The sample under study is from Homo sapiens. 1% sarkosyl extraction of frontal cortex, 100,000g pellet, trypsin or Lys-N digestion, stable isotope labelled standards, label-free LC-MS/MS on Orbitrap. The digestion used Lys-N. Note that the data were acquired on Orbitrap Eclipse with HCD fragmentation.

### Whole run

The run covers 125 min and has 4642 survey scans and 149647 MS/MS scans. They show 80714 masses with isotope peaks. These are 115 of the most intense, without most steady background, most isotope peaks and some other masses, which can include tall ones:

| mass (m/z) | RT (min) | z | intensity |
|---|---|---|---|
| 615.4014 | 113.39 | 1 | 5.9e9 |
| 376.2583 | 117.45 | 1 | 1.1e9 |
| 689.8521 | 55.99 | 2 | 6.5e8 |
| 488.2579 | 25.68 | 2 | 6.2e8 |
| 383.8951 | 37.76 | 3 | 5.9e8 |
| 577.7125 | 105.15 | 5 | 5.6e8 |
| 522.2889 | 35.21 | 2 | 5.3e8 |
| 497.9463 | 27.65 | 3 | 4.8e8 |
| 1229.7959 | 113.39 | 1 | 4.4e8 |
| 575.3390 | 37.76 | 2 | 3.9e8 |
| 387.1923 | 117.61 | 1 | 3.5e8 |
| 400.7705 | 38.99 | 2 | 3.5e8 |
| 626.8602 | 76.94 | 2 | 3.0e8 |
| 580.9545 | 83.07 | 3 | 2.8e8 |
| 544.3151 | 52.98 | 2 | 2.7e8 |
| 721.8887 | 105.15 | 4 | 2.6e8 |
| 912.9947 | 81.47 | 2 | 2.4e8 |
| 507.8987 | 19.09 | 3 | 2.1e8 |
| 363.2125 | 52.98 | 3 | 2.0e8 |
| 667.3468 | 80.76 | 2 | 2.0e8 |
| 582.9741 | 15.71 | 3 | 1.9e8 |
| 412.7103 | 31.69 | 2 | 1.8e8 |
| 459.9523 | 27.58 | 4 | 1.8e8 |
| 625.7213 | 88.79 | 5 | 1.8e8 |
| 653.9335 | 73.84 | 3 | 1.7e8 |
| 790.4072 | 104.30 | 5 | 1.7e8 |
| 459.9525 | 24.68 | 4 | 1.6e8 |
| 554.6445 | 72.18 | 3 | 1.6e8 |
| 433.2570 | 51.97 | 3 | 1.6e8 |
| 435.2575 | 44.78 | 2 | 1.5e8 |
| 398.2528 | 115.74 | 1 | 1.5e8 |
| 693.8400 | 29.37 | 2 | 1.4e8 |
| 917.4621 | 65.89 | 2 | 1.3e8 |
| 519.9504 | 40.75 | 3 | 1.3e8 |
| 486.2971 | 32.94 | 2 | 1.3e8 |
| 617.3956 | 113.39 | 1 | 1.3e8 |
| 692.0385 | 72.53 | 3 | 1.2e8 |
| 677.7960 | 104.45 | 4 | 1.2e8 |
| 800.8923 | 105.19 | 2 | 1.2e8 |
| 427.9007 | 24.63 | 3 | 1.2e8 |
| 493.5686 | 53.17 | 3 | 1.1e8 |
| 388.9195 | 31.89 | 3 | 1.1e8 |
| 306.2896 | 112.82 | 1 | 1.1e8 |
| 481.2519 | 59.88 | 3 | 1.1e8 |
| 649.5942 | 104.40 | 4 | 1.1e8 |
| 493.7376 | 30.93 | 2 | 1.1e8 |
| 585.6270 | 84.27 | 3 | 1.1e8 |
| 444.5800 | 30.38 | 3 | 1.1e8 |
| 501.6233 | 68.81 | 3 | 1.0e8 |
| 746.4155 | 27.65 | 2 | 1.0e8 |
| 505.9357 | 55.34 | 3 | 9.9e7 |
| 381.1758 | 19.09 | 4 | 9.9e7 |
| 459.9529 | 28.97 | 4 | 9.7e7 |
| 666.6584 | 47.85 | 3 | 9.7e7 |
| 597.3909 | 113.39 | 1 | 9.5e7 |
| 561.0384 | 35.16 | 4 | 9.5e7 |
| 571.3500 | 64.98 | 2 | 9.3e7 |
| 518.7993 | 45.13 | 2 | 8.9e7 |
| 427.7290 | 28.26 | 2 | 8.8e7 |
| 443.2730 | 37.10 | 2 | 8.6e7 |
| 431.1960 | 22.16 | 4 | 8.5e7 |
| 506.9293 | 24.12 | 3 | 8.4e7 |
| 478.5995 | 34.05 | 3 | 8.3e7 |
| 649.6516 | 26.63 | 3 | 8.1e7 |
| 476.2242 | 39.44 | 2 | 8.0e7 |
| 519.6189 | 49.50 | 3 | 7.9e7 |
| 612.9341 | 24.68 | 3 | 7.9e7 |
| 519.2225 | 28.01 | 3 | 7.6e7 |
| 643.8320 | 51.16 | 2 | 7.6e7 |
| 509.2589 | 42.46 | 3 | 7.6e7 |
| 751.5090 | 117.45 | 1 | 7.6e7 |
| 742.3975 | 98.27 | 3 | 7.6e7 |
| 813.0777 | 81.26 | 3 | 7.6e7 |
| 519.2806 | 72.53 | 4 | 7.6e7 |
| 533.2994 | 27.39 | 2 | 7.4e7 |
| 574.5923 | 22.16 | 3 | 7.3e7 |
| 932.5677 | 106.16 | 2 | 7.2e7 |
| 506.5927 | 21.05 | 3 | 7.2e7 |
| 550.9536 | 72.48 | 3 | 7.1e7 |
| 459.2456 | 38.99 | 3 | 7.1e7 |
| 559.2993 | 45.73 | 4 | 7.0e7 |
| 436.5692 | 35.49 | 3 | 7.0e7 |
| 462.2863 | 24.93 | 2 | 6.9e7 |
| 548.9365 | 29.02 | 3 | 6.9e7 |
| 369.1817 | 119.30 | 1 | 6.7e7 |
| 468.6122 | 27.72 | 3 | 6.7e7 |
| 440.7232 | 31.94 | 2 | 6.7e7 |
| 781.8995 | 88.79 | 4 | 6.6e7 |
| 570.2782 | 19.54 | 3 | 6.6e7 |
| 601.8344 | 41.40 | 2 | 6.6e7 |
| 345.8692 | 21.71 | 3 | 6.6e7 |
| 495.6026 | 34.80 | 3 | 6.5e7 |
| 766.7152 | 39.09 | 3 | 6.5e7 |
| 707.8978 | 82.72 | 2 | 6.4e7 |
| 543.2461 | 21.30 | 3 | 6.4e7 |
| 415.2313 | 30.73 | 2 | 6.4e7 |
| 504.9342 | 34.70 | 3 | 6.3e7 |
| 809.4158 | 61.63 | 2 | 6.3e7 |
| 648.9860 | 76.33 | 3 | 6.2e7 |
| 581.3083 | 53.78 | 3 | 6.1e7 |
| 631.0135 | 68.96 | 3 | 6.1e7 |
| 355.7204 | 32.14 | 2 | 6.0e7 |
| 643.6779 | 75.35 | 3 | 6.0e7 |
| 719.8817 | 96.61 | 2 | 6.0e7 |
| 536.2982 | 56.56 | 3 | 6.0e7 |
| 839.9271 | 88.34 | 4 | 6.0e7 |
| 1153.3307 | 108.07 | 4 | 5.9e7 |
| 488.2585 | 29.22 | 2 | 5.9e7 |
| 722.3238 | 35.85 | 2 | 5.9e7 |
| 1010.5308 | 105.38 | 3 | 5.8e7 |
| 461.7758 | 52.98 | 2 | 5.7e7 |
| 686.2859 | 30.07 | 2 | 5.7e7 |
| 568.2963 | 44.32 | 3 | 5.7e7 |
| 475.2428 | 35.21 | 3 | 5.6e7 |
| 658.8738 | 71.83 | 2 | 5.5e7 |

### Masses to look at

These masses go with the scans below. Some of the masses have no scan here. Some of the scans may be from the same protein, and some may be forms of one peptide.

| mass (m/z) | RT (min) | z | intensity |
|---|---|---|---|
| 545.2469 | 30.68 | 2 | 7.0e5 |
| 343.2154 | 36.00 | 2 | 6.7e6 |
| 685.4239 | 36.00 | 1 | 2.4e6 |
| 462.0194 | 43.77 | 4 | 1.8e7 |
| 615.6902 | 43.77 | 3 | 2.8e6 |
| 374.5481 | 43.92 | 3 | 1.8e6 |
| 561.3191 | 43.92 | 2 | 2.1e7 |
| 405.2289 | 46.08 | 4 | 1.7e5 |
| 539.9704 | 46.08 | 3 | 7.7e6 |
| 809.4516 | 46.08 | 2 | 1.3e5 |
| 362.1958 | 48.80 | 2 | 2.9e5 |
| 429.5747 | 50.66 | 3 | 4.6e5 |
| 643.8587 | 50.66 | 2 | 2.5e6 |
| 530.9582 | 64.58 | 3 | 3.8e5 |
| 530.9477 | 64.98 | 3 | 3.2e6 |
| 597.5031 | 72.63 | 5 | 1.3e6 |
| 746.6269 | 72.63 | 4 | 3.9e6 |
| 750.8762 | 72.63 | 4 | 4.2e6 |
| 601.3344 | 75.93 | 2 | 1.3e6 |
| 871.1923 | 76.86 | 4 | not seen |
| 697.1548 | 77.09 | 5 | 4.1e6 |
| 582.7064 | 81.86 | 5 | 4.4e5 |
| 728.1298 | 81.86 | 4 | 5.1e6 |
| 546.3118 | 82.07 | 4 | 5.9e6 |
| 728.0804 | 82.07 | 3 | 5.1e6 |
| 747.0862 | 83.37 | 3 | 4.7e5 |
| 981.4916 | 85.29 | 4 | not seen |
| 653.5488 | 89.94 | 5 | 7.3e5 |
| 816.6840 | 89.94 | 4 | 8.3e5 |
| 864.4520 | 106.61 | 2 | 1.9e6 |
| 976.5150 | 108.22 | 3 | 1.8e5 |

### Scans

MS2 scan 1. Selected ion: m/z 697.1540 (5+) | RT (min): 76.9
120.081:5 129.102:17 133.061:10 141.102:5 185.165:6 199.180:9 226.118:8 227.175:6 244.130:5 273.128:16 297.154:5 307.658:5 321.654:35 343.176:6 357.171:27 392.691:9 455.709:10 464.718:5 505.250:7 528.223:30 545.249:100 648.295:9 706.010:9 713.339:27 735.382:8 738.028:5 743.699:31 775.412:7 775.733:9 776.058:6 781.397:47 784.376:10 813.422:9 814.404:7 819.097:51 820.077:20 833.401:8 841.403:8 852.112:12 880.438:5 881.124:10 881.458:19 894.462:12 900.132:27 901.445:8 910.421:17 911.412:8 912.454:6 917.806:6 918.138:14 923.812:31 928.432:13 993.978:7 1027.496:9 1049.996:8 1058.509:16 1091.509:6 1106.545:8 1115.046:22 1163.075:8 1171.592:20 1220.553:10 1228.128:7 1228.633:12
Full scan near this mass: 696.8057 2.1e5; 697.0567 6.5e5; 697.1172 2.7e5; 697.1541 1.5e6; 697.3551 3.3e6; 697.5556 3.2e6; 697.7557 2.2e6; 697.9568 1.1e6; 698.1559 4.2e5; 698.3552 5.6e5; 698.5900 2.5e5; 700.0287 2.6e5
Ion assignments:
120.081 → Imm-F
133.061 → y1
199.180 → internal IL-CO
227.175 → internal IL
244.130 → internal KD
273.128 → b5²⁺
297.154 → internal PAAG
321.654 → b6²⁺
357.171 → b7²⁺
392.691 → b8²⁺
455.709 → b10-H2O²⁺
464.718 → b10²⁺
505.250 → b11-H2O²⁺
528.223 → b5-NH3
545.249 → b5
648.295 → y7
706.010 → y19³⁺
713.339 → b7
743.699 → y20³⁺
781.397 → y21³⁺
784.376 → b8
819.097 → y22³⁺
833.401 → y9
841.403 → b9
852.112 → y23³⁺
881.124 → y24³⁺
881.458 → y24³⁺ isotope
900.132 → y25³⁺
910.421 → b10-H2O
911.412 → b10-NH3
923.812 → y26³⁺
928.432 → b10
993.978 → y18²⁺
1027.496 → b11
1049.996 → y19-NH3²⁺
1058.509 → y19²⁺
1091.509 → y11
1106.545 → y20-NH3²⁺
1115.046 → y20²⁺
1163.075 → y21-NH3²⁺
1171.592 → y21²⁺
1220.553 → y12
1228.128 → y22²⁺
1228.633 → y22²⁺ isotope
ID: KAC[Carbamidomethyl]ANPAAGSVILLENLRFHVEEEGKGKDASGN, probability 99%
From: Phosphoglycerate kinase 1 (PGK1, P00558)

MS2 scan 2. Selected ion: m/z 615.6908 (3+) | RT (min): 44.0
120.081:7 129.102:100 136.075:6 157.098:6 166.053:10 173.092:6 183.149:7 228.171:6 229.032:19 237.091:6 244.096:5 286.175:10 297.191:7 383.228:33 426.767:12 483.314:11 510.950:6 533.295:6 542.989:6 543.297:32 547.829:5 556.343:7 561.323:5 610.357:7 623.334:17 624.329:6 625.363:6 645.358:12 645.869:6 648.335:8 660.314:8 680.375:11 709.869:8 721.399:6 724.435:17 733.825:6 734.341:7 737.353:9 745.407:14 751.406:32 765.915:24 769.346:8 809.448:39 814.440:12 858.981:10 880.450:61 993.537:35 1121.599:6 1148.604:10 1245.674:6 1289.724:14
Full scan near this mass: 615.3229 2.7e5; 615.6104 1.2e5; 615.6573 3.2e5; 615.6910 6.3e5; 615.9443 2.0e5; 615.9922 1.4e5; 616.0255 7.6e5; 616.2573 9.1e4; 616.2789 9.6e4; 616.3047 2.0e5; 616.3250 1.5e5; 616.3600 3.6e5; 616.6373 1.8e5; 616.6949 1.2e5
Ion assignments:
120.081 → Imm-F
228.171 → b2
297.191 → internal PAK
426.767 → b8²⁺
483.314 → b9²⁺
533.295 → y5
547.829 → b10²⁺
556.343 → b5
561.323 → y10²⁺
610.357 → internal PAKIEA
645.358 → y12²⁺
680.375 → y6
724.435 → b7
745.407 → y14²⁺
751.406 → y7
809.448 → y15²⁺
858.981 → y16²⁺
880.450 → y8
993.537 → y9
1289.724 → y12
ID: KVKAEPAKIEAFRASLS, probability 99%
From: Phosphoglycerate kinase 1 (PGK1, P00558)

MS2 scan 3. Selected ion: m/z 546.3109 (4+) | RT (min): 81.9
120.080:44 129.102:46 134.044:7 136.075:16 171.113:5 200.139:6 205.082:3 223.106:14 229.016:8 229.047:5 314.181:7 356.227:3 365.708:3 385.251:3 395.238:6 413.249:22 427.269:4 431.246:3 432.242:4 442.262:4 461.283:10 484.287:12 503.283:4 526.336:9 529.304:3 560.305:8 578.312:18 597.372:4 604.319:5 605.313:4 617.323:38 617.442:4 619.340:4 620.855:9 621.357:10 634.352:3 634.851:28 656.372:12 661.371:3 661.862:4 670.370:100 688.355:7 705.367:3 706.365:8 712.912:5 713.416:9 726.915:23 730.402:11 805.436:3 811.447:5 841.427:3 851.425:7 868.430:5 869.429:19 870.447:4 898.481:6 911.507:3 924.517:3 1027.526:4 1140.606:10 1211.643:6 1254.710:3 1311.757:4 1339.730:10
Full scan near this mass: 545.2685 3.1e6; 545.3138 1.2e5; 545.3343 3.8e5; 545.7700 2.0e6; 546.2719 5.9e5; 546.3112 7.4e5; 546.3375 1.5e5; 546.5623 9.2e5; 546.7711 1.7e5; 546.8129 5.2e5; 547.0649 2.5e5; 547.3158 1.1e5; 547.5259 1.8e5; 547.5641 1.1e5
Ion assignments:
120.080 → Imm-F
134.044 → y1
171.113 → internal LG
200.139 → b2
205.082 → y2
314.181 → internal GGAK
356.227 → internal GAKV
365.708 → y8²⁺
413.249 → y9-H2O²⁺
432.242 → y4
442.262 → b4
503.283 → y5
529.304 → b5
560.305 → y6
578.312 → b10²⁺
617.323 → y7
634.851 → b11²⁺
661.371 → b12-H2O²⁺
661.862 → b12-NH3²⁺
670.370 → b12²⁺
726.915 → b13²⁺
730.402 → y8
911.507 → b8
1254.710 → y13-NH3
1339.730 → b12
ID: KALESPERPFLAILGGAKVAD, probability 99%
From: Phosphoglycerate kinase 1 (PGK1, P00558)

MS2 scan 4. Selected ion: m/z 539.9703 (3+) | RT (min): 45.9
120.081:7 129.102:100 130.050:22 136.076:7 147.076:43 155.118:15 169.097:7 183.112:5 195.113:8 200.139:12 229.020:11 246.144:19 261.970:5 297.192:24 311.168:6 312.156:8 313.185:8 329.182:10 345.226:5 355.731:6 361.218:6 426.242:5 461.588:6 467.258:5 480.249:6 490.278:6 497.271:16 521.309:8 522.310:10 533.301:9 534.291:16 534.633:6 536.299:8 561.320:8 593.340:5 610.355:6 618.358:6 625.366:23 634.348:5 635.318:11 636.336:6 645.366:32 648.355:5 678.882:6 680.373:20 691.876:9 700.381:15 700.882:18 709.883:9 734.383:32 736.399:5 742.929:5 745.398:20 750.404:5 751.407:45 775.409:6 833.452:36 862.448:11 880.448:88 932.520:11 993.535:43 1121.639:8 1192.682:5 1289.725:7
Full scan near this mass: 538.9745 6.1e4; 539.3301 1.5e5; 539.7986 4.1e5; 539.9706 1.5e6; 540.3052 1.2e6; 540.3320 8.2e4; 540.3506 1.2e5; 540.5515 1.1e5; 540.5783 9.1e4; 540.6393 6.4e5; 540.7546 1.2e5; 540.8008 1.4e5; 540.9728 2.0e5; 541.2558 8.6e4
Against scan 2, the neutral mass is about 227.16 Da lighter. The peaks in common include scan 2's y6, y7, y8, y9, y10²⁺, y12, y12²⁺ and y14²⁺. Moved by the same mass, divided by the ion's charge: that scan's b5 to 329.182 (b3 here), b7 to 497.271 (b5 here), b8²⁺ to 313.185 (b6²⁺ here).
Ion assignments:
120.081 → Imm-F
169.097 → internal PA
183.112 → b2-NH3
200.139 → b2
297.192 → internal PAK
311.168 → b3-H2O
312.156 → b3-NH3
313.185 → b6²⁺
329.182 → b3
361.218 → b7-NH3²⁺
426.242 → b4
480.249 → b5-NH3
497.271 → b5
533.301 → y5
534.291 → prec-NH3³⁺
561.320 → y10²⁺
610.355 → internal PAKIEA
625.366 → b6
645.366 → y12²⁺
648.355 → b12-NH3²⁺
680.373 → y6
691.876 → b13-NH3²⁺
700.381 → b13²⁺
700.882 → y13-H2O²⁺
709.883 → y13²⁺
734.383 → y7-NH3
736.399 → y14-H2O²⁺
745.398 → y14²⁺
751.407 → y7
862.448 → y8-H2O
880.448 → y8
993.535 → y9
1121.639 → y10
1192.682 → y11
1289.725 → y12
ID: KAEPAKIEAFRASLS, probability 99%
From: Phosphoglycerate kinase 1 (PGK1, P00558)

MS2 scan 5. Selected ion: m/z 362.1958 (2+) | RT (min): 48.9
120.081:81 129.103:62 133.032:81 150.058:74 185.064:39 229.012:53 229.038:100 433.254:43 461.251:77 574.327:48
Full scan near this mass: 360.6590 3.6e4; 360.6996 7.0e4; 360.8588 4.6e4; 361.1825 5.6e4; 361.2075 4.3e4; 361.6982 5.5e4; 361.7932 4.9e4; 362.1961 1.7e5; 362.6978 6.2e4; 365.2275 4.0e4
Ion assignments:
120.081 → Imm-F
150.058 → y1
433.254 → a5
461.251 → b5
574.327 → b6
ID: KAGGFLM, probability 90%
From: Phosphoglycerate kinase 1 (PGK1, P00558)

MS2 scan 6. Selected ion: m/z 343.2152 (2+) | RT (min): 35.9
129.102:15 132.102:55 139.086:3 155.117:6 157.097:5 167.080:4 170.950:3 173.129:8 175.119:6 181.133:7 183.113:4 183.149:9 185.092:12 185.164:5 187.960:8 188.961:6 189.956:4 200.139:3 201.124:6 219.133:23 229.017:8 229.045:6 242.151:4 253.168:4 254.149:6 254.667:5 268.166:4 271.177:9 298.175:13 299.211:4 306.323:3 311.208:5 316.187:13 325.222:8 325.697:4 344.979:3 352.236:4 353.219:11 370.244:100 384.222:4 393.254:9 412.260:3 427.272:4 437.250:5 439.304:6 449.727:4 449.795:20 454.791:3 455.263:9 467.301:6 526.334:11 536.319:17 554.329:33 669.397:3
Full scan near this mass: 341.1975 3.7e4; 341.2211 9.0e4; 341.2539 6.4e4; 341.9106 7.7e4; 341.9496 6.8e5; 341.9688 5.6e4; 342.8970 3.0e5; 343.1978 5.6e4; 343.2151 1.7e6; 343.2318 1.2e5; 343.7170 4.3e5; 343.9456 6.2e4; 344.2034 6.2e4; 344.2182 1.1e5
Ion assignments:
132.102 → y1
157.097 → internal PS-CO
167.080 → internal PS-H2O
183.113 → b2-NH3
185.092 → internal PS
200.139 → b2
201.124 → y2-H2O
219.133 → y2
242.151 → internal AAV
253.168 → b3-H2O
254.149 → b3-NH3
268.166 → internal AVP
271.177 → b3
298.175 → y3-H2O
316.187 → y3
352.236 → b4-H2O
353.219 → b4-NH3
370.244 → b4
439.304 → a5
467.301 → b5
526.334 → a6
536.319 → b6-H2O
554.329 → b6
ID: KAAVPSI, probability 99%
From: Phosphoglycerate kinase 1 (PGK1, P00558)

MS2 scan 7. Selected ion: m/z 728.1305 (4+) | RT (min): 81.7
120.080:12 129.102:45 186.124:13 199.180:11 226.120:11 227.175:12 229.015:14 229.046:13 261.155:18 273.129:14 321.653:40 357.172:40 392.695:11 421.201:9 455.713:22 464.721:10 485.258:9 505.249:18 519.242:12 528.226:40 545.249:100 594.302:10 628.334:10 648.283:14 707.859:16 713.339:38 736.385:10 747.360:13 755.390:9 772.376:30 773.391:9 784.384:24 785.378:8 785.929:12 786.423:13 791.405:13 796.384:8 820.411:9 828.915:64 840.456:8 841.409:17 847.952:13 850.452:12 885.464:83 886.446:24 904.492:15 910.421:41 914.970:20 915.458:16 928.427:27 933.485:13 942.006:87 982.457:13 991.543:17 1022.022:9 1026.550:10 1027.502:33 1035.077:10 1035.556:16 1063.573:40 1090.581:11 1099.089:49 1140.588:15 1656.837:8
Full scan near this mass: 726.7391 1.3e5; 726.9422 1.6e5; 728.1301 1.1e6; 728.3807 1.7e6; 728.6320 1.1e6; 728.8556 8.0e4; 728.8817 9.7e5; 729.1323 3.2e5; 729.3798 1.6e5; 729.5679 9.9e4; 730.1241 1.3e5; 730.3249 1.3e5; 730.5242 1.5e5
Relative to scan 1, this peptide measures about 572.24 Da lighter. The peaks in common include that scan's b7, b7²⁺, b8, b8²⁺, b9, b10, b10²⁺ and b11. Shifted by that mass, divided by the ion's charge: that scan's y9 to 261.155 (y3 here), y18²⁺ to 707.859 (y12²⁺ here), y19²⁺ to 772.376 (y13²⁺ here), y20²⁺ to 828.915 (y14²⁺ here), y21²⁺ to 885.464 (y15²⁺ here).
Ion assignments:
120.080 → Imm-F
186.124 → y2-H2O
199.180 → internal IL-CO
227.175 → internal IL
261.155 → y3
273.129 → b5²⁺
321.653 → b6²⁺
357.172 → b7²⁺
392.695 → b8²⁺
421.201 → b9²⁺
455.713 → b10-H2O²⁺
464.721 → b10²⁺
505.249 → b11-H2O²⁺
519.242 → y5
528.226 → b5-NH3
545.249 → b5
594.302 → y10²⁺
628.334 → y16³⁺
648.283 → y6
707.859 → y12²⁺
713.339 → b7
747.360 → y7
772.376 → y13²⁺
784.384 → b8
820.411 → y14-NH3²⁺
828.915 → y14²⁺
841.409 → b9
885.464 → y15²⁺
910.421 → b10-H2O
928.427 → b10
933.485 → y16-NH3²⁺
942.006 → y16²⁺
991.543 → y17²⁺
1026.550 → y18-NH3²⁺
1027.502 → b11
1063.573 → y19²⁺
1090.581 → y20-NH3²⁺
1099.089 → y20²⁺
1140.588 → b12
1656.837 → y14
ID: KAC[Carbamidomethyl]ANPAAGSVILLENLRFHVEEEGKG, probability 99%
From: Phosphoglycerate kinase 1 (PGK1, P00558)

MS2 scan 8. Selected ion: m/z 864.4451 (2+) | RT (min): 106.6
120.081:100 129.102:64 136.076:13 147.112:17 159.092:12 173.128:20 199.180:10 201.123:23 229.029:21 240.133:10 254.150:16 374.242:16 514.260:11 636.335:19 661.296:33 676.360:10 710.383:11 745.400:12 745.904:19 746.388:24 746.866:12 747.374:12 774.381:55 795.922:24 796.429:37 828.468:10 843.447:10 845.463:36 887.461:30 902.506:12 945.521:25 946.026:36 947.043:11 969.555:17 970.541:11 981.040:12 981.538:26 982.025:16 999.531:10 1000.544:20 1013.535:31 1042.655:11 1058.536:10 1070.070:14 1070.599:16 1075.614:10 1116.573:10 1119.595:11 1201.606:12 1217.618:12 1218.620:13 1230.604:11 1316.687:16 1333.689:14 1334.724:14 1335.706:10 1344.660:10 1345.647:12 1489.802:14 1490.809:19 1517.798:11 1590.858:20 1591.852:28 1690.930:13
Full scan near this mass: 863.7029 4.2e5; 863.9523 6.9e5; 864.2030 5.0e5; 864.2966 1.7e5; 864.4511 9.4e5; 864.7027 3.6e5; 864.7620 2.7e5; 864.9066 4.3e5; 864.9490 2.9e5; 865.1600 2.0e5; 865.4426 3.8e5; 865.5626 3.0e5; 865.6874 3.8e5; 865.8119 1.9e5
Ion assignments:
120.081 → Imm-F
828.468 → b7
981.538 → b10-H2O
999.531 → b10
1201.606 → b12
ID: KVNEMIIGGGMAFTFL, probability 60%
From: Phosphoglycerate kinase 1 (PGK1, P00558), if the peptide is right
Further peaks fit a co-eluting peptide: KQAADM[Oxidation]ILLDDNFASIVTGVEEGRLIFDNLK, charge 4, m/z 863.70; its peaks: y1 147.112, y3 374.242, b5 514.260, y5 636.335, b6 661.296, b7 774.381, b8 887.461, b9 1000.544, b11 1230.604, y13 1489.802, y14 1590.858

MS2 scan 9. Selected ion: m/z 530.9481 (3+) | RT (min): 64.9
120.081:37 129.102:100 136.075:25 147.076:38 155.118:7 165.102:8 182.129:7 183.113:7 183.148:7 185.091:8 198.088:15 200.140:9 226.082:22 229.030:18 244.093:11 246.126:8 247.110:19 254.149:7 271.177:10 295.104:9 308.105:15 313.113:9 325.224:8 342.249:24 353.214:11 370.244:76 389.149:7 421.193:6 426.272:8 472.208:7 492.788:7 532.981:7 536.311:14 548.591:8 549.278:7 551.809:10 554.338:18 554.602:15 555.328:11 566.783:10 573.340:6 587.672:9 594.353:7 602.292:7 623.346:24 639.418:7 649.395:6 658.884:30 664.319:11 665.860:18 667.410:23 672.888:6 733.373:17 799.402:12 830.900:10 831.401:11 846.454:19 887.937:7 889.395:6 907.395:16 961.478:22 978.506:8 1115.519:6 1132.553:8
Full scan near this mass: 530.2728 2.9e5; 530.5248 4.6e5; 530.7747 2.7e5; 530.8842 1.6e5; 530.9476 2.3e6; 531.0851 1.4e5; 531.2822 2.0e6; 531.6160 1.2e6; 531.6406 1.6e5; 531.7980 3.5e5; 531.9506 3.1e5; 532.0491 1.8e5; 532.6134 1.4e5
Relative to scan 6, the neutral mass is about 905.41 Da heavier. Recurring here: that scan's b2, b3, b4 and b6.
Ion assignments:
120.081 → Imm-F
147.076 → y2
182.129 → b2-H2O
183.113 → b2-NH3
200.140 → b2
244.093 → y3-NH3
254.149 → b3-NH3
271.177 → b3
342.249 → a4
353.214 → b4-NH3
370.244 → b4
389.149 → internal C[Carbamidomethyl]LD
421.193 → internal FC[Carbamidomethyl]L
426.272 → internal PSIK
472.208 → y5-NH3
536.311 → b6-H2O
551.809 → b10²⁺
554.338 → b6
573.340 → internal PSIKF
602.292 → y11-H2O²⁺
639.418 → a7
649.395 → b7-H2O
665.860 → b12²⁺
667.410 → b7
733.373 → internal PSIKFC[Carbamidomethyl]
907.395 → y8-NH3
ID: KAAVPSIKFC[Carbamidomethyl]LDNGA, probability 99%
From: Phosphoglycerate kinase 1 (PGK1, P00558)

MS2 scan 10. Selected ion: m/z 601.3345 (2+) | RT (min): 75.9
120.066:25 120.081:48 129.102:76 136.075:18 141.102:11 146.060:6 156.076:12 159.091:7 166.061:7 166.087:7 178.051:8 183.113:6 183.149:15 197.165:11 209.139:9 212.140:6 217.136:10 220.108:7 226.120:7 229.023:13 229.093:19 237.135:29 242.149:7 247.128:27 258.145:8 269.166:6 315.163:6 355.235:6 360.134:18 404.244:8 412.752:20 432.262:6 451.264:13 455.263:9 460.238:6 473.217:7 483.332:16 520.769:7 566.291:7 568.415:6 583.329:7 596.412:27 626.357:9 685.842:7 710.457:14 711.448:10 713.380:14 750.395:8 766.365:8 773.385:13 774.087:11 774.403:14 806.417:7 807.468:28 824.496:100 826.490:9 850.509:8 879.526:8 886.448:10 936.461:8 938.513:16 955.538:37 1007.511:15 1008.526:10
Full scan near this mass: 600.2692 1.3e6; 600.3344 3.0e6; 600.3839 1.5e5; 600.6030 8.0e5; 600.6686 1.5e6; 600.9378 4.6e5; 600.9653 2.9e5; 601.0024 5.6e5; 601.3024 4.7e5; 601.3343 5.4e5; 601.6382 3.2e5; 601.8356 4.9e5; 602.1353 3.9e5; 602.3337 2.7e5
Ion assignments:
247.128 → y2
355.235 → internal IQL
360.134 → internal NNM
412.752 → b7²⁺
455.263 → internal LINN
473.217 → internal INNM
483.332 → b4
568.415 → a5
596.412 → b5
710.457 → b6
807.468 → b7-NH3
824.496 → b7
938.513 → b8-NH3
955.538 → b8
ID: KIQLINNMLD, probability 99%
From: Phosphoglycerate kinase 1 (PGK1, P00558)

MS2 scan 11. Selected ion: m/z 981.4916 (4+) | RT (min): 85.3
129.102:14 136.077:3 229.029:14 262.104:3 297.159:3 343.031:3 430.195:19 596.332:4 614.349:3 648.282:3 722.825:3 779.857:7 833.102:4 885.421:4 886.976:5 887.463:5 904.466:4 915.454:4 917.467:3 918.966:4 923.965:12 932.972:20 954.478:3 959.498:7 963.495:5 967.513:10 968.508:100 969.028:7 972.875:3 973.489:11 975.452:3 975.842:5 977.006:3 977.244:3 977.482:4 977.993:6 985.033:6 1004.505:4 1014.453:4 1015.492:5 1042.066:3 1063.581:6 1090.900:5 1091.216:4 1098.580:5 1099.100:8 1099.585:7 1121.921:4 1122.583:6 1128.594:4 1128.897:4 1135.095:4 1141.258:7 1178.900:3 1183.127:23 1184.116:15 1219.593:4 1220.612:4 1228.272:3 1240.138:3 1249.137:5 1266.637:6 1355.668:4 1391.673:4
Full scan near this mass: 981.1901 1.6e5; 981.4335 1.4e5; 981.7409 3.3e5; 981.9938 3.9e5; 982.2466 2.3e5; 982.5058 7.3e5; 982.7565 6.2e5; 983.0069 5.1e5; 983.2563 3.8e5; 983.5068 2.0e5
Compared with scan 7, this peptide measures about 1013.44 Da heavier. The peaks in common include scan 7's y6, y19²⁺ and y20²⁺. Shifted by that mass, divided by the ion's charge: scan 7's b5²⁺ to 779.857 (b14²⁺ here).
Ion assignments:
648.282 → y6
722.825 → b13²⁺
779.857 → b14²⁺
885.421 → b8
977.006 → prec-H2O⁴⁺
977.244 → prec-NH3⁴⁺
1014.453 → b9
1063.581 → y19²⁺
1099.100 → y20²⁺
1121.921 → y31³⁺
1183.127 → y22²⁺
1240.138 → y23²⁺
1355.668 → y25²⁺
ID: KDC[Carbamidomethyl]VGPEVEKAC[Carbamidomethyl]ANPAAGSVILLENLRFHVEEEGKG, probability 90%
From: Phosphoglycerate kinase 1 (PGK1, P00558)

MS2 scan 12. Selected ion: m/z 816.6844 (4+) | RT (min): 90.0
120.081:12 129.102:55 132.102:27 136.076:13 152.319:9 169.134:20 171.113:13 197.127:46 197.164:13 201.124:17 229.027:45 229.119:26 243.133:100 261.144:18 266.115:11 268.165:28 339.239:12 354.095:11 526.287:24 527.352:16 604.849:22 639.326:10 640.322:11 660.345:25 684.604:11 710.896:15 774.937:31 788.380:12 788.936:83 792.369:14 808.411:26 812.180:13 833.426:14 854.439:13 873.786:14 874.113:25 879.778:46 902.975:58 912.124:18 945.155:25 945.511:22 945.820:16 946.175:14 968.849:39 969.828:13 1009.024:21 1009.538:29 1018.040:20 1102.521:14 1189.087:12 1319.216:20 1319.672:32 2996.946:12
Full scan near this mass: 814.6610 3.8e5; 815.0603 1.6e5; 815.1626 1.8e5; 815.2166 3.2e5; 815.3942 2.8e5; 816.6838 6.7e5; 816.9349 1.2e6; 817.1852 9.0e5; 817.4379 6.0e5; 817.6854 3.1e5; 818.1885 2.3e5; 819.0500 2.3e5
Ion assignments:
132.102 → y1
136.076 → Imm-Y
169.134 → internal VP-CO
171.113 → internal LG
197.127 → internal VP
201.124 → internal SL
229.119 → internal VE
243.133 → y2-H2O
261.144 → y2
268.165 → internal PVA
526.287 → b15³⁺
527.352 → b5
604.849 → b11²⁺
710.896 → b13²⁺
788.936 → b15²⁺
812.180 → prec-H2O⁴⁺
879.778 → b24³⁺
902.975 → b17²⁺
912.124 → b25³⁺
945.155 → b26³⁺
968.849 → b27³⁺
1009.024 → b19²⁺
ID: KSVVLMSHLGRPDGVPMPDKYSLEPVAVEL, probability 90%
From: Phosphoglycerate kinase 1 (PGK1, P00558)

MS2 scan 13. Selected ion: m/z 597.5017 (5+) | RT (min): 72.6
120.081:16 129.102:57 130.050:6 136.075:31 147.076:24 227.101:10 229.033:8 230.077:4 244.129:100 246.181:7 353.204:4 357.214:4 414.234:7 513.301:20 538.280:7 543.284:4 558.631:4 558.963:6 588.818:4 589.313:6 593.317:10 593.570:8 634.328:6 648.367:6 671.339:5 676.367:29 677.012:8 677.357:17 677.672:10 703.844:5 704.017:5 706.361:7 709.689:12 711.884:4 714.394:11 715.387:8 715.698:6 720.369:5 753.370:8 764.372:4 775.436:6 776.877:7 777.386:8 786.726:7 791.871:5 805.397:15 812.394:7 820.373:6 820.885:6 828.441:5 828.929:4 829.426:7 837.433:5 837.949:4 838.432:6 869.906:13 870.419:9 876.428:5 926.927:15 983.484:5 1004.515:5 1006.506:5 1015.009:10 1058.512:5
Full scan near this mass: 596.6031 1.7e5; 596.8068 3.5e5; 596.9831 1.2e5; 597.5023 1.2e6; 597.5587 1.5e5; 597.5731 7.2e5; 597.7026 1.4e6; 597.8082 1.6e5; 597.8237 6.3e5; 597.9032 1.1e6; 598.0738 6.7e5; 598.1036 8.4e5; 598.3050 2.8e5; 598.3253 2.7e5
Ion assignments:
120.081 → Imm-F
130.050 → y1-NH3
136.075 → Imm-Y
147.076 → y1
227.101 → y2-NH3
230.077 → internal ND
244.129 → y2
357.214 → y3
414.234 → b4
513.301 → b5
538.280 → b10²⁺
676.367 → b6
709.689 → b20³⁺
753.370 → b21³⁺
775.436 → b7
805.397 → b23³⁺
838.432 → b24³⁺
876.428 → b25³⁺
1004.515 → b9
1058.512 → b10-NH3
ID: KLGDVYVNDAFGTAHRAHSSMVGVNLPQ, probability 90%
From: Phosphoglycerate kinase 1 (PGK1, P00558)

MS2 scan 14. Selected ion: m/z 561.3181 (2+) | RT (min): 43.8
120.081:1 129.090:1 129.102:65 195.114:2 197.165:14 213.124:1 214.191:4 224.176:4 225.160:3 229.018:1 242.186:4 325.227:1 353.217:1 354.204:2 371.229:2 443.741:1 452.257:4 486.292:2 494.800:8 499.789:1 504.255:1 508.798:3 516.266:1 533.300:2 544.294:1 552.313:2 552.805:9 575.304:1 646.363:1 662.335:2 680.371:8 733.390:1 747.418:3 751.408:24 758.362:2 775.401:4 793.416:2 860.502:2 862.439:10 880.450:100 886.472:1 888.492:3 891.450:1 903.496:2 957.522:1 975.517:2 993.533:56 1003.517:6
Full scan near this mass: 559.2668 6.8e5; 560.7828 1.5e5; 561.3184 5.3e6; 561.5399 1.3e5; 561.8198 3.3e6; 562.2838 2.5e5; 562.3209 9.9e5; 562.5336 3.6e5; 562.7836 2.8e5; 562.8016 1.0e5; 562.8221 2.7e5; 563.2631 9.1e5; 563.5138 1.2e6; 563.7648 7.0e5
Against scan 4, this peptide measures about 496.27 Da lighter. Recurring here: scan 4's y5, y6, y7, y8 and y9. Shifted by that mass, divided by the ion's charge: scan 4's b13²⁺ to 452.257 (b8²⁺ here).
Ion assignments:
120.081 → Imm-F
214.191 → a2
224.176 → b2-H2O
225.160 → b2-NH3
242.186 → b2
353.217 → b3-H2O
354.204 → b3-NH3
371.229 → b3
443.741 → b8-NH3²⁺
452.257 → b8²⁺
499.789 → b9-H2O²⁺
504.255 → internal EAFR
508.798 → b9²⁺
533.300 → y5
552.313 → prec-H2O²⁺
552.805 → prec-NH3²⁺
680.371 → y6
733.390 → y7-H2O
751.408 → y7
862.439 → y8-H2O
880.450 → y8
886.472 → b8-NH3
903.496 → b8
975.517 → y9-H2O
993.533 → y9
ID: KIEAFRASLS, probability 99%
From: Phosphoglycerate kinase 1 (PGK1, P00558) (or a close relative)

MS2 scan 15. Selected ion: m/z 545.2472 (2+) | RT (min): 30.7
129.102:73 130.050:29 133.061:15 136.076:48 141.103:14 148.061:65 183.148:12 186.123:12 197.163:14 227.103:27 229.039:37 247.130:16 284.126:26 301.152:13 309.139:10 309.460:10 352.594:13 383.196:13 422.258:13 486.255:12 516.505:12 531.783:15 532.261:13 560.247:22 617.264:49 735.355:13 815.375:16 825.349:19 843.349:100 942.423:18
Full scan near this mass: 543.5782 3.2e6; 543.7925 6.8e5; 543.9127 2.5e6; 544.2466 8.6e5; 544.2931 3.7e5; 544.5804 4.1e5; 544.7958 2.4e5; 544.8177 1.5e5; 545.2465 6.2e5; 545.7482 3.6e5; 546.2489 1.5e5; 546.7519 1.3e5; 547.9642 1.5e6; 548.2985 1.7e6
Ion assignments:
130.050 → y1-H2O
148.061 → y1
186.123 → b1
247.130 → y2
284.126 → b2-NH3
301.152 → b2
309.139 → b5²⁺
560.247 → b4
617.264 → b5
825.349 → b7-H2O
942.423 → b8
ID: [Carbamidomethyl]-KDC[Carbamidomethyl]VGPEVE, probability 60%; or K[Carbamidomethyl]DC[Carbamidomethyl]VGPEVE, probability 5%; or KD[Carbamidomethyl]C[Carbamidomethyl]VGPEVE, probability 5%
These differ only in where the modification sits.
From: Phosphoglycerate kinase 1 (PGK1, P00558), if the peptide is right

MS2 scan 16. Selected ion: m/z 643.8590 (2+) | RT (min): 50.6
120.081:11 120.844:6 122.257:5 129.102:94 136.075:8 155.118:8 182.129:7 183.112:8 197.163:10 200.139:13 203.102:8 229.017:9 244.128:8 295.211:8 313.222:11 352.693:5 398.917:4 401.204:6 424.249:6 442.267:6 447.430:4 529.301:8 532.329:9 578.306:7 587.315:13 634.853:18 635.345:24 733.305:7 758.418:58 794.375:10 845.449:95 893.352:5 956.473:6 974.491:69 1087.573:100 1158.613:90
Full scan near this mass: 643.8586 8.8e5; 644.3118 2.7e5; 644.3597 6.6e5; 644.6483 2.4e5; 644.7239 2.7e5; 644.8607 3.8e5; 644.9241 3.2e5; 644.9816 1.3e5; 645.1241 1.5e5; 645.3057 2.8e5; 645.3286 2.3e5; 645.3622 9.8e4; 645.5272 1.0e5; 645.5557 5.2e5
Compared with scan 3, this peptide measures about 895.51 Da lighter. Shared peaks include scan 3's b2, b4, b5 and b10²⁺.
Ion assignments:
120.081 → Imm-F
182.129 → b2-H2O
183.112 → b2-NH3
200.139 → b2
295.211 → b3-H2O
313.222 → b3
401.204 → internal ALES
424.249 → b4-H2O
442.267 → b4
529.301 → b5
532.329 → y4
578.306 → b10²⁺
634.853 → prec-H2O²⁺
635.345 → prec-NH3²⁺
758.418 → y6
845.449 → y7
956.473 → y8-H2O
974.491 → y8
1087.573 → y9
1158.613 → y10
ID: KALESPERPFL, probability 99%
From: Phosphoglycerate kinase 1 (PGK1, P00558)

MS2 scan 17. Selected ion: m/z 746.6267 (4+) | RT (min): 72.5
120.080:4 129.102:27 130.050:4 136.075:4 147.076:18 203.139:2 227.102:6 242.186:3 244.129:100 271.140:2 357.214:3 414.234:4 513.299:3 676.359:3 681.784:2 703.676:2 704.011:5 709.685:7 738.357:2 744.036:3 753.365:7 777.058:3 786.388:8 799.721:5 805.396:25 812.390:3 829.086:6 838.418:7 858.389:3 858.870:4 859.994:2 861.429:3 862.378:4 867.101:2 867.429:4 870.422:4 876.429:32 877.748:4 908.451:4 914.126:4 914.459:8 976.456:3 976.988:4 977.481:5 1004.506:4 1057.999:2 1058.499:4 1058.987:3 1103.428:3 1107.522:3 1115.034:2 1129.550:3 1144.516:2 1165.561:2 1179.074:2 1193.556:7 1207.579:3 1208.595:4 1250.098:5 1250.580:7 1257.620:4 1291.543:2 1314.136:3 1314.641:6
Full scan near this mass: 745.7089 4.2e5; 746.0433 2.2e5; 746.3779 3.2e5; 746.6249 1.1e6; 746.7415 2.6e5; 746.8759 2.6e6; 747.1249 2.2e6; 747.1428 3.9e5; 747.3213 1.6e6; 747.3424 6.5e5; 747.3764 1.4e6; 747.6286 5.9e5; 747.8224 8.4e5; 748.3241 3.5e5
The same neutral mass as scan 13, at another charge and at about the same time. Shared peaks include scan 13's b20³⁺, b21³⁺, b23³⁺, b24³⁺, b25³⁺, y1, y2 and y3.
Ion assignments:
120.080 → Imm-F
130.050 → y1-NH3
136.075 → Imm-Y
147.076 → y1
227.102 → y2-NH3
242.186 → b2
244.129 → y2
271.140 → internal GVN
357.214 → y3
414.234 → b4
513.299 → b5
676.359 → b6
709.685 → b20³⁺
753.365 → b21³⁺
786.388 → b22³⁺
805.396 → b23³⁺
838.418 → b24³⁺
876.429 → b25³⁺
908.451 → b17²⁺
914.126 → b26³⁺
914.459 → b26³⁺ isotope
976.988 → b18²⁺
977.481 → b18²⁺ isotope
1004.506 → b9
1058.499 → b10-NH3
1129.550 → b21²⁺
1179.074 → b22²⁺
1207.579 → b23²⁺
1314.136 → b25²⁺
1314.641 → b25²⁺ isotope
ID: KLGDVYVNDAFGTAHRAHSSMVGVNLPQ, probability 99%
From: Phosphoglycerate kinase 1 (PGK1, P00558)

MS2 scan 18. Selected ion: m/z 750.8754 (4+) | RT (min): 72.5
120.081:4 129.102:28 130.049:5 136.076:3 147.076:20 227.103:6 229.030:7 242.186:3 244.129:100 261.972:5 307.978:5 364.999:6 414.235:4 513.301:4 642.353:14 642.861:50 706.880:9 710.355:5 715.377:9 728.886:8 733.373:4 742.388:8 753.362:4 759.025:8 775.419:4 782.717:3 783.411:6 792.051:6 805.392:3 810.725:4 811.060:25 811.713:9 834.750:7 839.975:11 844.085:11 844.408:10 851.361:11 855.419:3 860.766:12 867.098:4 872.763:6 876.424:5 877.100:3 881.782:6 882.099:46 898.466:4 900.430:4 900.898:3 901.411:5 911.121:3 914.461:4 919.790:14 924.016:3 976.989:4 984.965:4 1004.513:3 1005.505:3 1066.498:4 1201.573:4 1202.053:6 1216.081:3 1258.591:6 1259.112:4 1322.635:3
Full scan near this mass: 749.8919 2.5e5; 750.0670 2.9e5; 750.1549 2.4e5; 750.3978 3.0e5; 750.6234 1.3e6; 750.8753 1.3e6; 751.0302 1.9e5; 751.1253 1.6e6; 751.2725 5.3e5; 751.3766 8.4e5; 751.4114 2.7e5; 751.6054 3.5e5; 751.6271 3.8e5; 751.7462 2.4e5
Ion assignments:
120.081 → Imm-F
130.049 → y1-NH3
136.076 → Imm-Y
147.076 → y1
227.103 → y2-NH3
242.186 → b2
244.129 → y2
414.235 → b4
513.301 → b5
810.725 → b23³⁺
811.060 → b23³⁺ isotope
976.989 → b18²⁺
1004.513 → b9
ID: KLGDVYVNDAFGTAHRAHSSM[Oxidation]VGVNLPQ via the M+1 peak, probability 85%
From: Phosphoglycerate kinase 1 (PGK1, P00558)

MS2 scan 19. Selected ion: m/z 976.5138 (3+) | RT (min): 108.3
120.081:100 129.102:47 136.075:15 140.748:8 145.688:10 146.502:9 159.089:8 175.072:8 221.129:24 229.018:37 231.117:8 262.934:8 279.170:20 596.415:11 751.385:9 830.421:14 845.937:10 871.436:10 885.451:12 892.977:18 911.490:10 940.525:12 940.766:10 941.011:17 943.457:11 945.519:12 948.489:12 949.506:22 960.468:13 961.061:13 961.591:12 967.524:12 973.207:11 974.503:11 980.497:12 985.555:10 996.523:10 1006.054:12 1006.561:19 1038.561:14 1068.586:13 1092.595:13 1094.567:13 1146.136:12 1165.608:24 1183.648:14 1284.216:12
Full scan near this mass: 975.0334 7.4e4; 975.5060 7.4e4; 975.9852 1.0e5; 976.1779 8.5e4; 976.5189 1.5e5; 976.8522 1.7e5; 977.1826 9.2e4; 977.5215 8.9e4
Ion assignments:
120.081 → Imm-F
279.170 → y2
596.415 → b5
892.977 → b15²⁺
940.525 → b16-H2O²⁺
941.011 → b16-NH3²⁺
949.506 → b16²⁺
1006.054 → b17²⁺
1006.561 → b17²⁺ isotope
1183.648 → b10
ID: KIQLINNMLDKVNEMIIGGGM[Oxidation]AFTFL via the M+1 peak, probability 60%
From: Phosphoglycerate kinase 1 (PGK1, P00558), if the peptide is right

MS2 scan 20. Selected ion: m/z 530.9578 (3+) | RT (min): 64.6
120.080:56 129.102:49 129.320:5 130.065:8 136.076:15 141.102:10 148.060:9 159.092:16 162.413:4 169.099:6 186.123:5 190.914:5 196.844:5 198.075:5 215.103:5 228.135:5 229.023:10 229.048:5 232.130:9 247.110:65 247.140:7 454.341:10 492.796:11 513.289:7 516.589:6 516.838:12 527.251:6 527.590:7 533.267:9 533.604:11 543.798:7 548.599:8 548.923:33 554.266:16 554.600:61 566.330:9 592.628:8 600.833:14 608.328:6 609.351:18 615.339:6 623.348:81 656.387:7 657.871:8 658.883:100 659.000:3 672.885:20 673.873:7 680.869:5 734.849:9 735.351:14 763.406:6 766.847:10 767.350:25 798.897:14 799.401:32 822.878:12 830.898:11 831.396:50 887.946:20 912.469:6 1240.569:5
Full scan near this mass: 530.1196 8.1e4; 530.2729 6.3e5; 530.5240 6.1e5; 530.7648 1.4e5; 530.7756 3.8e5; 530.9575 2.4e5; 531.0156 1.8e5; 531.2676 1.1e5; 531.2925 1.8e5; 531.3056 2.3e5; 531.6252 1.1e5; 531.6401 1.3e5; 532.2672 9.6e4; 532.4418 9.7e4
Ion assignments:
120.080 → Imm-F
247.110 → y2
492.796 → b8²⁺
566.330 → b9²⁺
623.348 → b10²⁺
672.885 → b11²⁺
ID: KRVVMRVDFNVPM, probability 90%
From: Phosphoglycerate kinase 1 (PGK1, P00558)

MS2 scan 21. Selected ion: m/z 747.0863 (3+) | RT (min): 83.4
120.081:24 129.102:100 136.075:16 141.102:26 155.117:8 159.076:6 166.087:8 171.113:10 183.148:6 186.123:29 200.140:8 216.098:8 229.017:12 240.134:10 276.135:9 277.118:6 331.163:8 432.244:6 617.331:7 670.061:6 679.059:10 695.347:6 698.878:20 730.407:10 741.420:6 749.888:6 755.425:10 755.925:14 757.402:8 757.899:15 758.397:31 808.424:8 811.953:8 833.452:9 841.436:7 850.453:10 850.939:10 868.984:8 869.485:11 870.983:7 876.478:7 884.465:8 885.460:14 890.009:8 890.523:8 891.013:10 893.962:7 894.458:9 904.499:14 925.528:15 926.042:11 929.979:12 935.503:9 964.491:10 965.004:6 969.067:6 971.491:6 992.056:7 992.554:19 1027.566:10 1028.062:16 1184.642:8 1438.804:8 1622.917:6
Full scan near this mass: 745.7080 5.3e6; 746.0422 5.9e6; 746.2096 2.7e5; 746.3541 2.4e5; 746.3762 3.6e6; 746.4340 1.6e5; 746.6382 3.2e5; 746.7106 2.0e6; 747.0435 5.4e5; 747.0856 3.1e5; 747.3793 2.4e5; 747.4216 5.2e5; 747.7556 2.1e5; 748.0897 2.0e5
Ion assignments:
120.081 → b2-H2O²⁺
240.134 → b2-NH3
432.244 → y4
617.331 → y7
698.878 → b12²⁺
730.407 → y8
741.420 → prec-NH3³⁺
755.425 → b13²⁺
755.925 → b13²⁺ isotope
811.953 → b14²⁺
868.984 → b16²⁺
869.485 → b16²⁺ isotope
870.983 → y17²⁺
904.499 → b17²⁺
935.503 → y18²⁺
992.056 → y19²⁺
1027.566 → y20²⁺
1028.062 → y20²⁺ isotope
1622.917 → b14
ID: K[Carbamidomethyl]ALESPERPFLAILGGAKVAD, probability 25%; or [Carbamidomethyl]-KALESPERPFLAILGGAKVAD, probability 15%
These differ only in where the modification sits.
From: Phosphoglycerate kinase 1 (PGK1, P00558), if the peptide is right

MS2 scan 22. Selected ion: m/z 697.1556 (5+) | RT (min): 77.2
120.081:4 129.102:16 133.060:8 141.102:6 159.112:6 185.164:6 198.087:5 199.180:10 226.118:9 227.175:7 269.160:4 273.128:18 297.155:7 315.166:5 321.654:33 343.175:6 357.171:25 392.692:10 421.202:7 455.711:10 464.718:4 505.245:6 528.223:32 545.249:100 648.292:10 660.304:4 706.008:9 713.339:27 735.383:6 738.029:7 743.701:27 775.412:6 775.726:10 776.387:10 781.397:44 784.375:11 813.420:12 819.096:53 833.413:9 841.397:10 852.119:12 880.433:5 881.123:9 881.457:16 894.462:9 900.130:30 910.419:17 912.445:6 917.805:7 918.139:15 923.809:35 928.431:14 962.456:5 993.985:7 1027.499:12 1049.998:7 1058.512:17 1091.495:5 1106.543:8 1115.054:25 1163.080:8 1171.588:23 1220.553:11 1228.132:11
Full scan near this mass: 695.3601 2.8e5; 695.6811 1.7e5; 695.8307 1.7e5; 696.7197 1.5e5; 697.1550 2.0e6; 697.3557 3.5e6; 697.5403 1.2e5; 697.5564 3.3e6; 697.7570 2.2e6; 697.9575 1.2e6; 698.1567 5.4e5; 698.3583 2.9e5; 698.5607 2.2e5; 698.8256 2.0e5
The same precursor as scan 1 and at about the same time. Shared peaks include scan 1's y21²⁺, y21³⁺, y22²⁺, y22³⁺, y23³⁺, y24³⁺, y25³⁺ and y26³⁺.
Ion assignments:
120.081 → Imm-F
133.060 → y1
199.180 → internal IL-CO
227.175 → internal IL
273.128 → b5²⁺
297.155 → internal PAAG
315.166 → internal EGK
321.654 → b6²⁺
357.171 → b7²⁺
392.692 → b8²⁺
421.202 → b9²⁺
455.711 → b10-H2O²⁺
464.718 → b10²⁺
505.245 → b11-H2O²⁺
528.223 → b5-NH3
545.249 → b5
648.292 → y7
660.304 → y13²⁺
706.008 → y19³⁺
713.339 → b7
743.701 → y20³⁺
776.387 → y8
781.397 → y21³⁺
784.375 → b8
819.096 → y22³⁺
833.413 → y9
841.397 → b9
852.119 → y23³⁺
881.123 → y24³⁺
881.457 → y24³⁺ isotope
900.130 → y25³⁺
910.419 → b10-H2O
923.809 → y26³⁺
928.431 → b10
962.456 → y10
993.985 → y18²⁺
1027.499 → b11
1049.998 → y19-NH3²⁺
1058.512 → y19²⁺
1091.495 → y11
1106.543 → y20-NH3²⁺
1115.054 → y20²⁺
1163.080 → y21-NH3²⁺
1171.588 → y21²⁺
1228.132 → y22²⁺
ID: KAC[Carbamidomethyl]ANPAAGSVILLENLRFHVEEEGKGKDASGN, probability 99%
From: Phosphoglycerate kinase 1 (PGK1, P00558)

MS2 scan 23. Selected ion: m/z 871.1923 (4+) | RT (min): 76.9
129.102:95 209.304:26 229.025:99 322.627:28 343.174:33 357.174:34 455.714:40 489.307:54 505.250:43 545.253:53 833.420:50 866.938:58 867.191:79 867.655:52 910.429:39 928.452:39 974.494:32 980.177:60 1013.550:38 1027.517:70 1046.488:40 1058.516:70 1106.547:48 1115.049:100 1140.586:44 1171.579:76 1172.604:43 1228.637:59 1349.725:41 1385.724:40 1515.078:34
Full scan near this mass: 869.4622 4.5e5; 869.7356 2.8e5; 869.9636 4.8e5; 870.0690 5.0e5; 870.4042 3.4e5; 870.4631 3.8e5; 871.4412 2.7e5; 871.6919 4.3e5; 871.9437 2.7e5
Same neutral mass as scan 22, in a different charge state and at about the same time. Shared peaks include that scan's b5, b7²⁺, b11, y9, y19²⁺, y20²⁺ and y21²⁺.
Ion assignments:
357.174 → b7²⁺
455.714 → b10-H2O²⁺
505.250 → b11-H2O²⁺
545.253 → b5
833.420 → y9
866.938 → prec-NH3⁴⁺
867.191 → prec-NH3⁴⁺ isotope
910.429 → b10-H2O
928.452 → y17-NH3²⁺
1013.550 → b19²⁺
1027.517 → b11
1058.516 → y19²⁺
1106.547 → y20-NH3²⁺
1115.049 → y20²⁺
1140.586 → b12
1171.579 → y21²⁺
1349.725 → b14-NH3
ID: KAC[Carbamidomethyl]ANPAAGSVILLENLRFHVEEEGKGKDASGN, probability 90%
From: Phosphoglycerate kinase 1 (PGK1, P00558)

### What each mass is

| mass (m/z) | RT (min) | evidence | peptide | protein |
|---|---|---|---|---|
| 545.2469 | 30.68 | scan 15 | [Carbamidomethyl]-KDC[Carbamidomethyl]VGPEVE (uncertain) | PGK1, if the peptide is right |
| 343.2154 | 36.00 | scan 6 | KAAVPSI | PGK1 |
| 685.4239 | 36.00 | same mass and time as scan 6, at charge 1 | KAAVPSI | PGK1 |
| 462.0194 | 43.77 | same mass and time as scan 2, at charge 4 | KVKAEPAKIEAFRASLS | PGK1 |
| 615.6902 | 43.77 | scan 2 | KVKAEPAKIEAFRASLS | PGK1 |
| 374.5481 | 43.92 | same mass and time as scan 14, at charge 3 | KIEAFRASLS | PGK1 (or a close relative) |
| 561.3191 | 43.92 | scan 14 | KIEAFRASLS | PGK1 (or a close relative) |
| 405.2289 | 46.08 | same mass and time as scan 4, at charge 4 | KAEPAKIEAFRASLS | PGK1 |
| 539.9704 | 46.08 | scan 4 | KAEPAKIEAFRASLS | PGK1 |
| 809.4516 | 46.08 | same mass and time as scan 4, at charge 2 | KAEPAKIEAFRASLS | PGK1 |
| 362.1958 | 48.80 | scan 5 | KAGGFLM | PGK1 |
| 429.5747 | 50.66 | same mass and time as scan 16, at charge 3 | KALESPERPFL | PGK1 |
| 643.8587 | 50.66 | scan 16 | KALESPERPFL | PGK1 |
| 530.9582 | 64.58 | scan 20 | KRVVMRVDFNVPM | PGK1 |
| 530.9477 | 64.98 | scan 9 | KAAVPSIKFC[Carbamidomethyl]LDNGA | PGK1 |
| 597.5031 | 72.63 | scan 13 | KLGDVYVNDAFGTAHRAHSSMVGVNLPQ | PGK1 |
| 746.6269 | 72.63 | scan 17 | KLGDVYVNDAFGTAHRAHSSMVGVNLPQ | PGK1 |
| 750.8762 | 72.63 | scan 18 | KLGDVYVNDAFGTAHRAHSSM[Oxidation]VGVNLPQ via the M+1 peak | PGK1 |
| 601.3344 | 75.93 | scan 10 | KIQLINNMLD | PGK1 |
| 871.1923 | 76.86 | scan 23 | KAC[Carbamidomethyl]ANPAAGSVILLENLRFHVEEEGKGKDASGN | PGK1 |
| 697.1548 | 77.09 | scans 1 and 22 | KAC[Carbamidomethyl]ANPAAGSVILLENLRFHVEEEGKGKDASGN | PGK1 |
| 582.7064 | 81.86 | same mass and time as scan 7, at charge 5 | KAC[Carbamidomethyl]ANPAAGSVILLENLRFHVEEEGKG | PGK1 |
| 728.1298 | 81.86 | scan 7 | KAC[Carbamidomethyl]ANPAAGSVILLENLRFHVEEEGKG | PGK1 |
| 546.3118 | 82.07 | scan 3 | KALESPERPFLAILGGAKVAD | PGK1 |
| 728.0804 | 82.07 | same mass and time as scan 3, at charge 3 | KALESPERPFLAILGGAKVAD | PGK1 |
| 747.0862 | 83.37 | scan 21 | K[Carbamidomethyl]ALESPERPFLAILGGAKVAD (only a guess) | PGK1, if the peptide is right |
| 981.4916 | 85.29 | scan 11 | KDC[Carbamidomethyl]VGPEVEKAC[Carbamidomethyl]ANPAAGSVILLENLRFHVEEEGKG | PGK1 |
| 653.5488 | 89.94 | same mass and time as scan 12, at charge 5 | KSVVLMSHLGRPDGVPMPDKYSLEPVAVEL | PGK1 |
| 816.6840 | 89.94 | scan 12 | KSVVLMSHLGRPDGVPMPDKYSLEPVAVEL | PGK1 |
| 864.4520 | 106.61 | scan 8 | KVNEMIIGGGMAFTFL (uncertain) | PGK1, if the peptide is right |
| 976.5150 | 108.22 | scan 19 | KIQLINNMLDKVNEMIIGGGM[Oxidation]AFTFL via the M+1 peak (uncertain) | PGK1, if the peptide is right |

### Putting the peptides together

- Scans 1, 2, 3, 4, 5, 6, 7, 9, 10, 11, 12, 13, 14, 16, 17, 18, 20, 22 and 23: 15 peptides of Phosphoglycerate kinase 1 (PGK1, P00558). These scans cover residues 17-29, 41-85, 97-190 and 199-229 of its 417 residues. 1 of the peptides could also come from a close relative. Scans 8, 15, 19 and 21 may belong here too.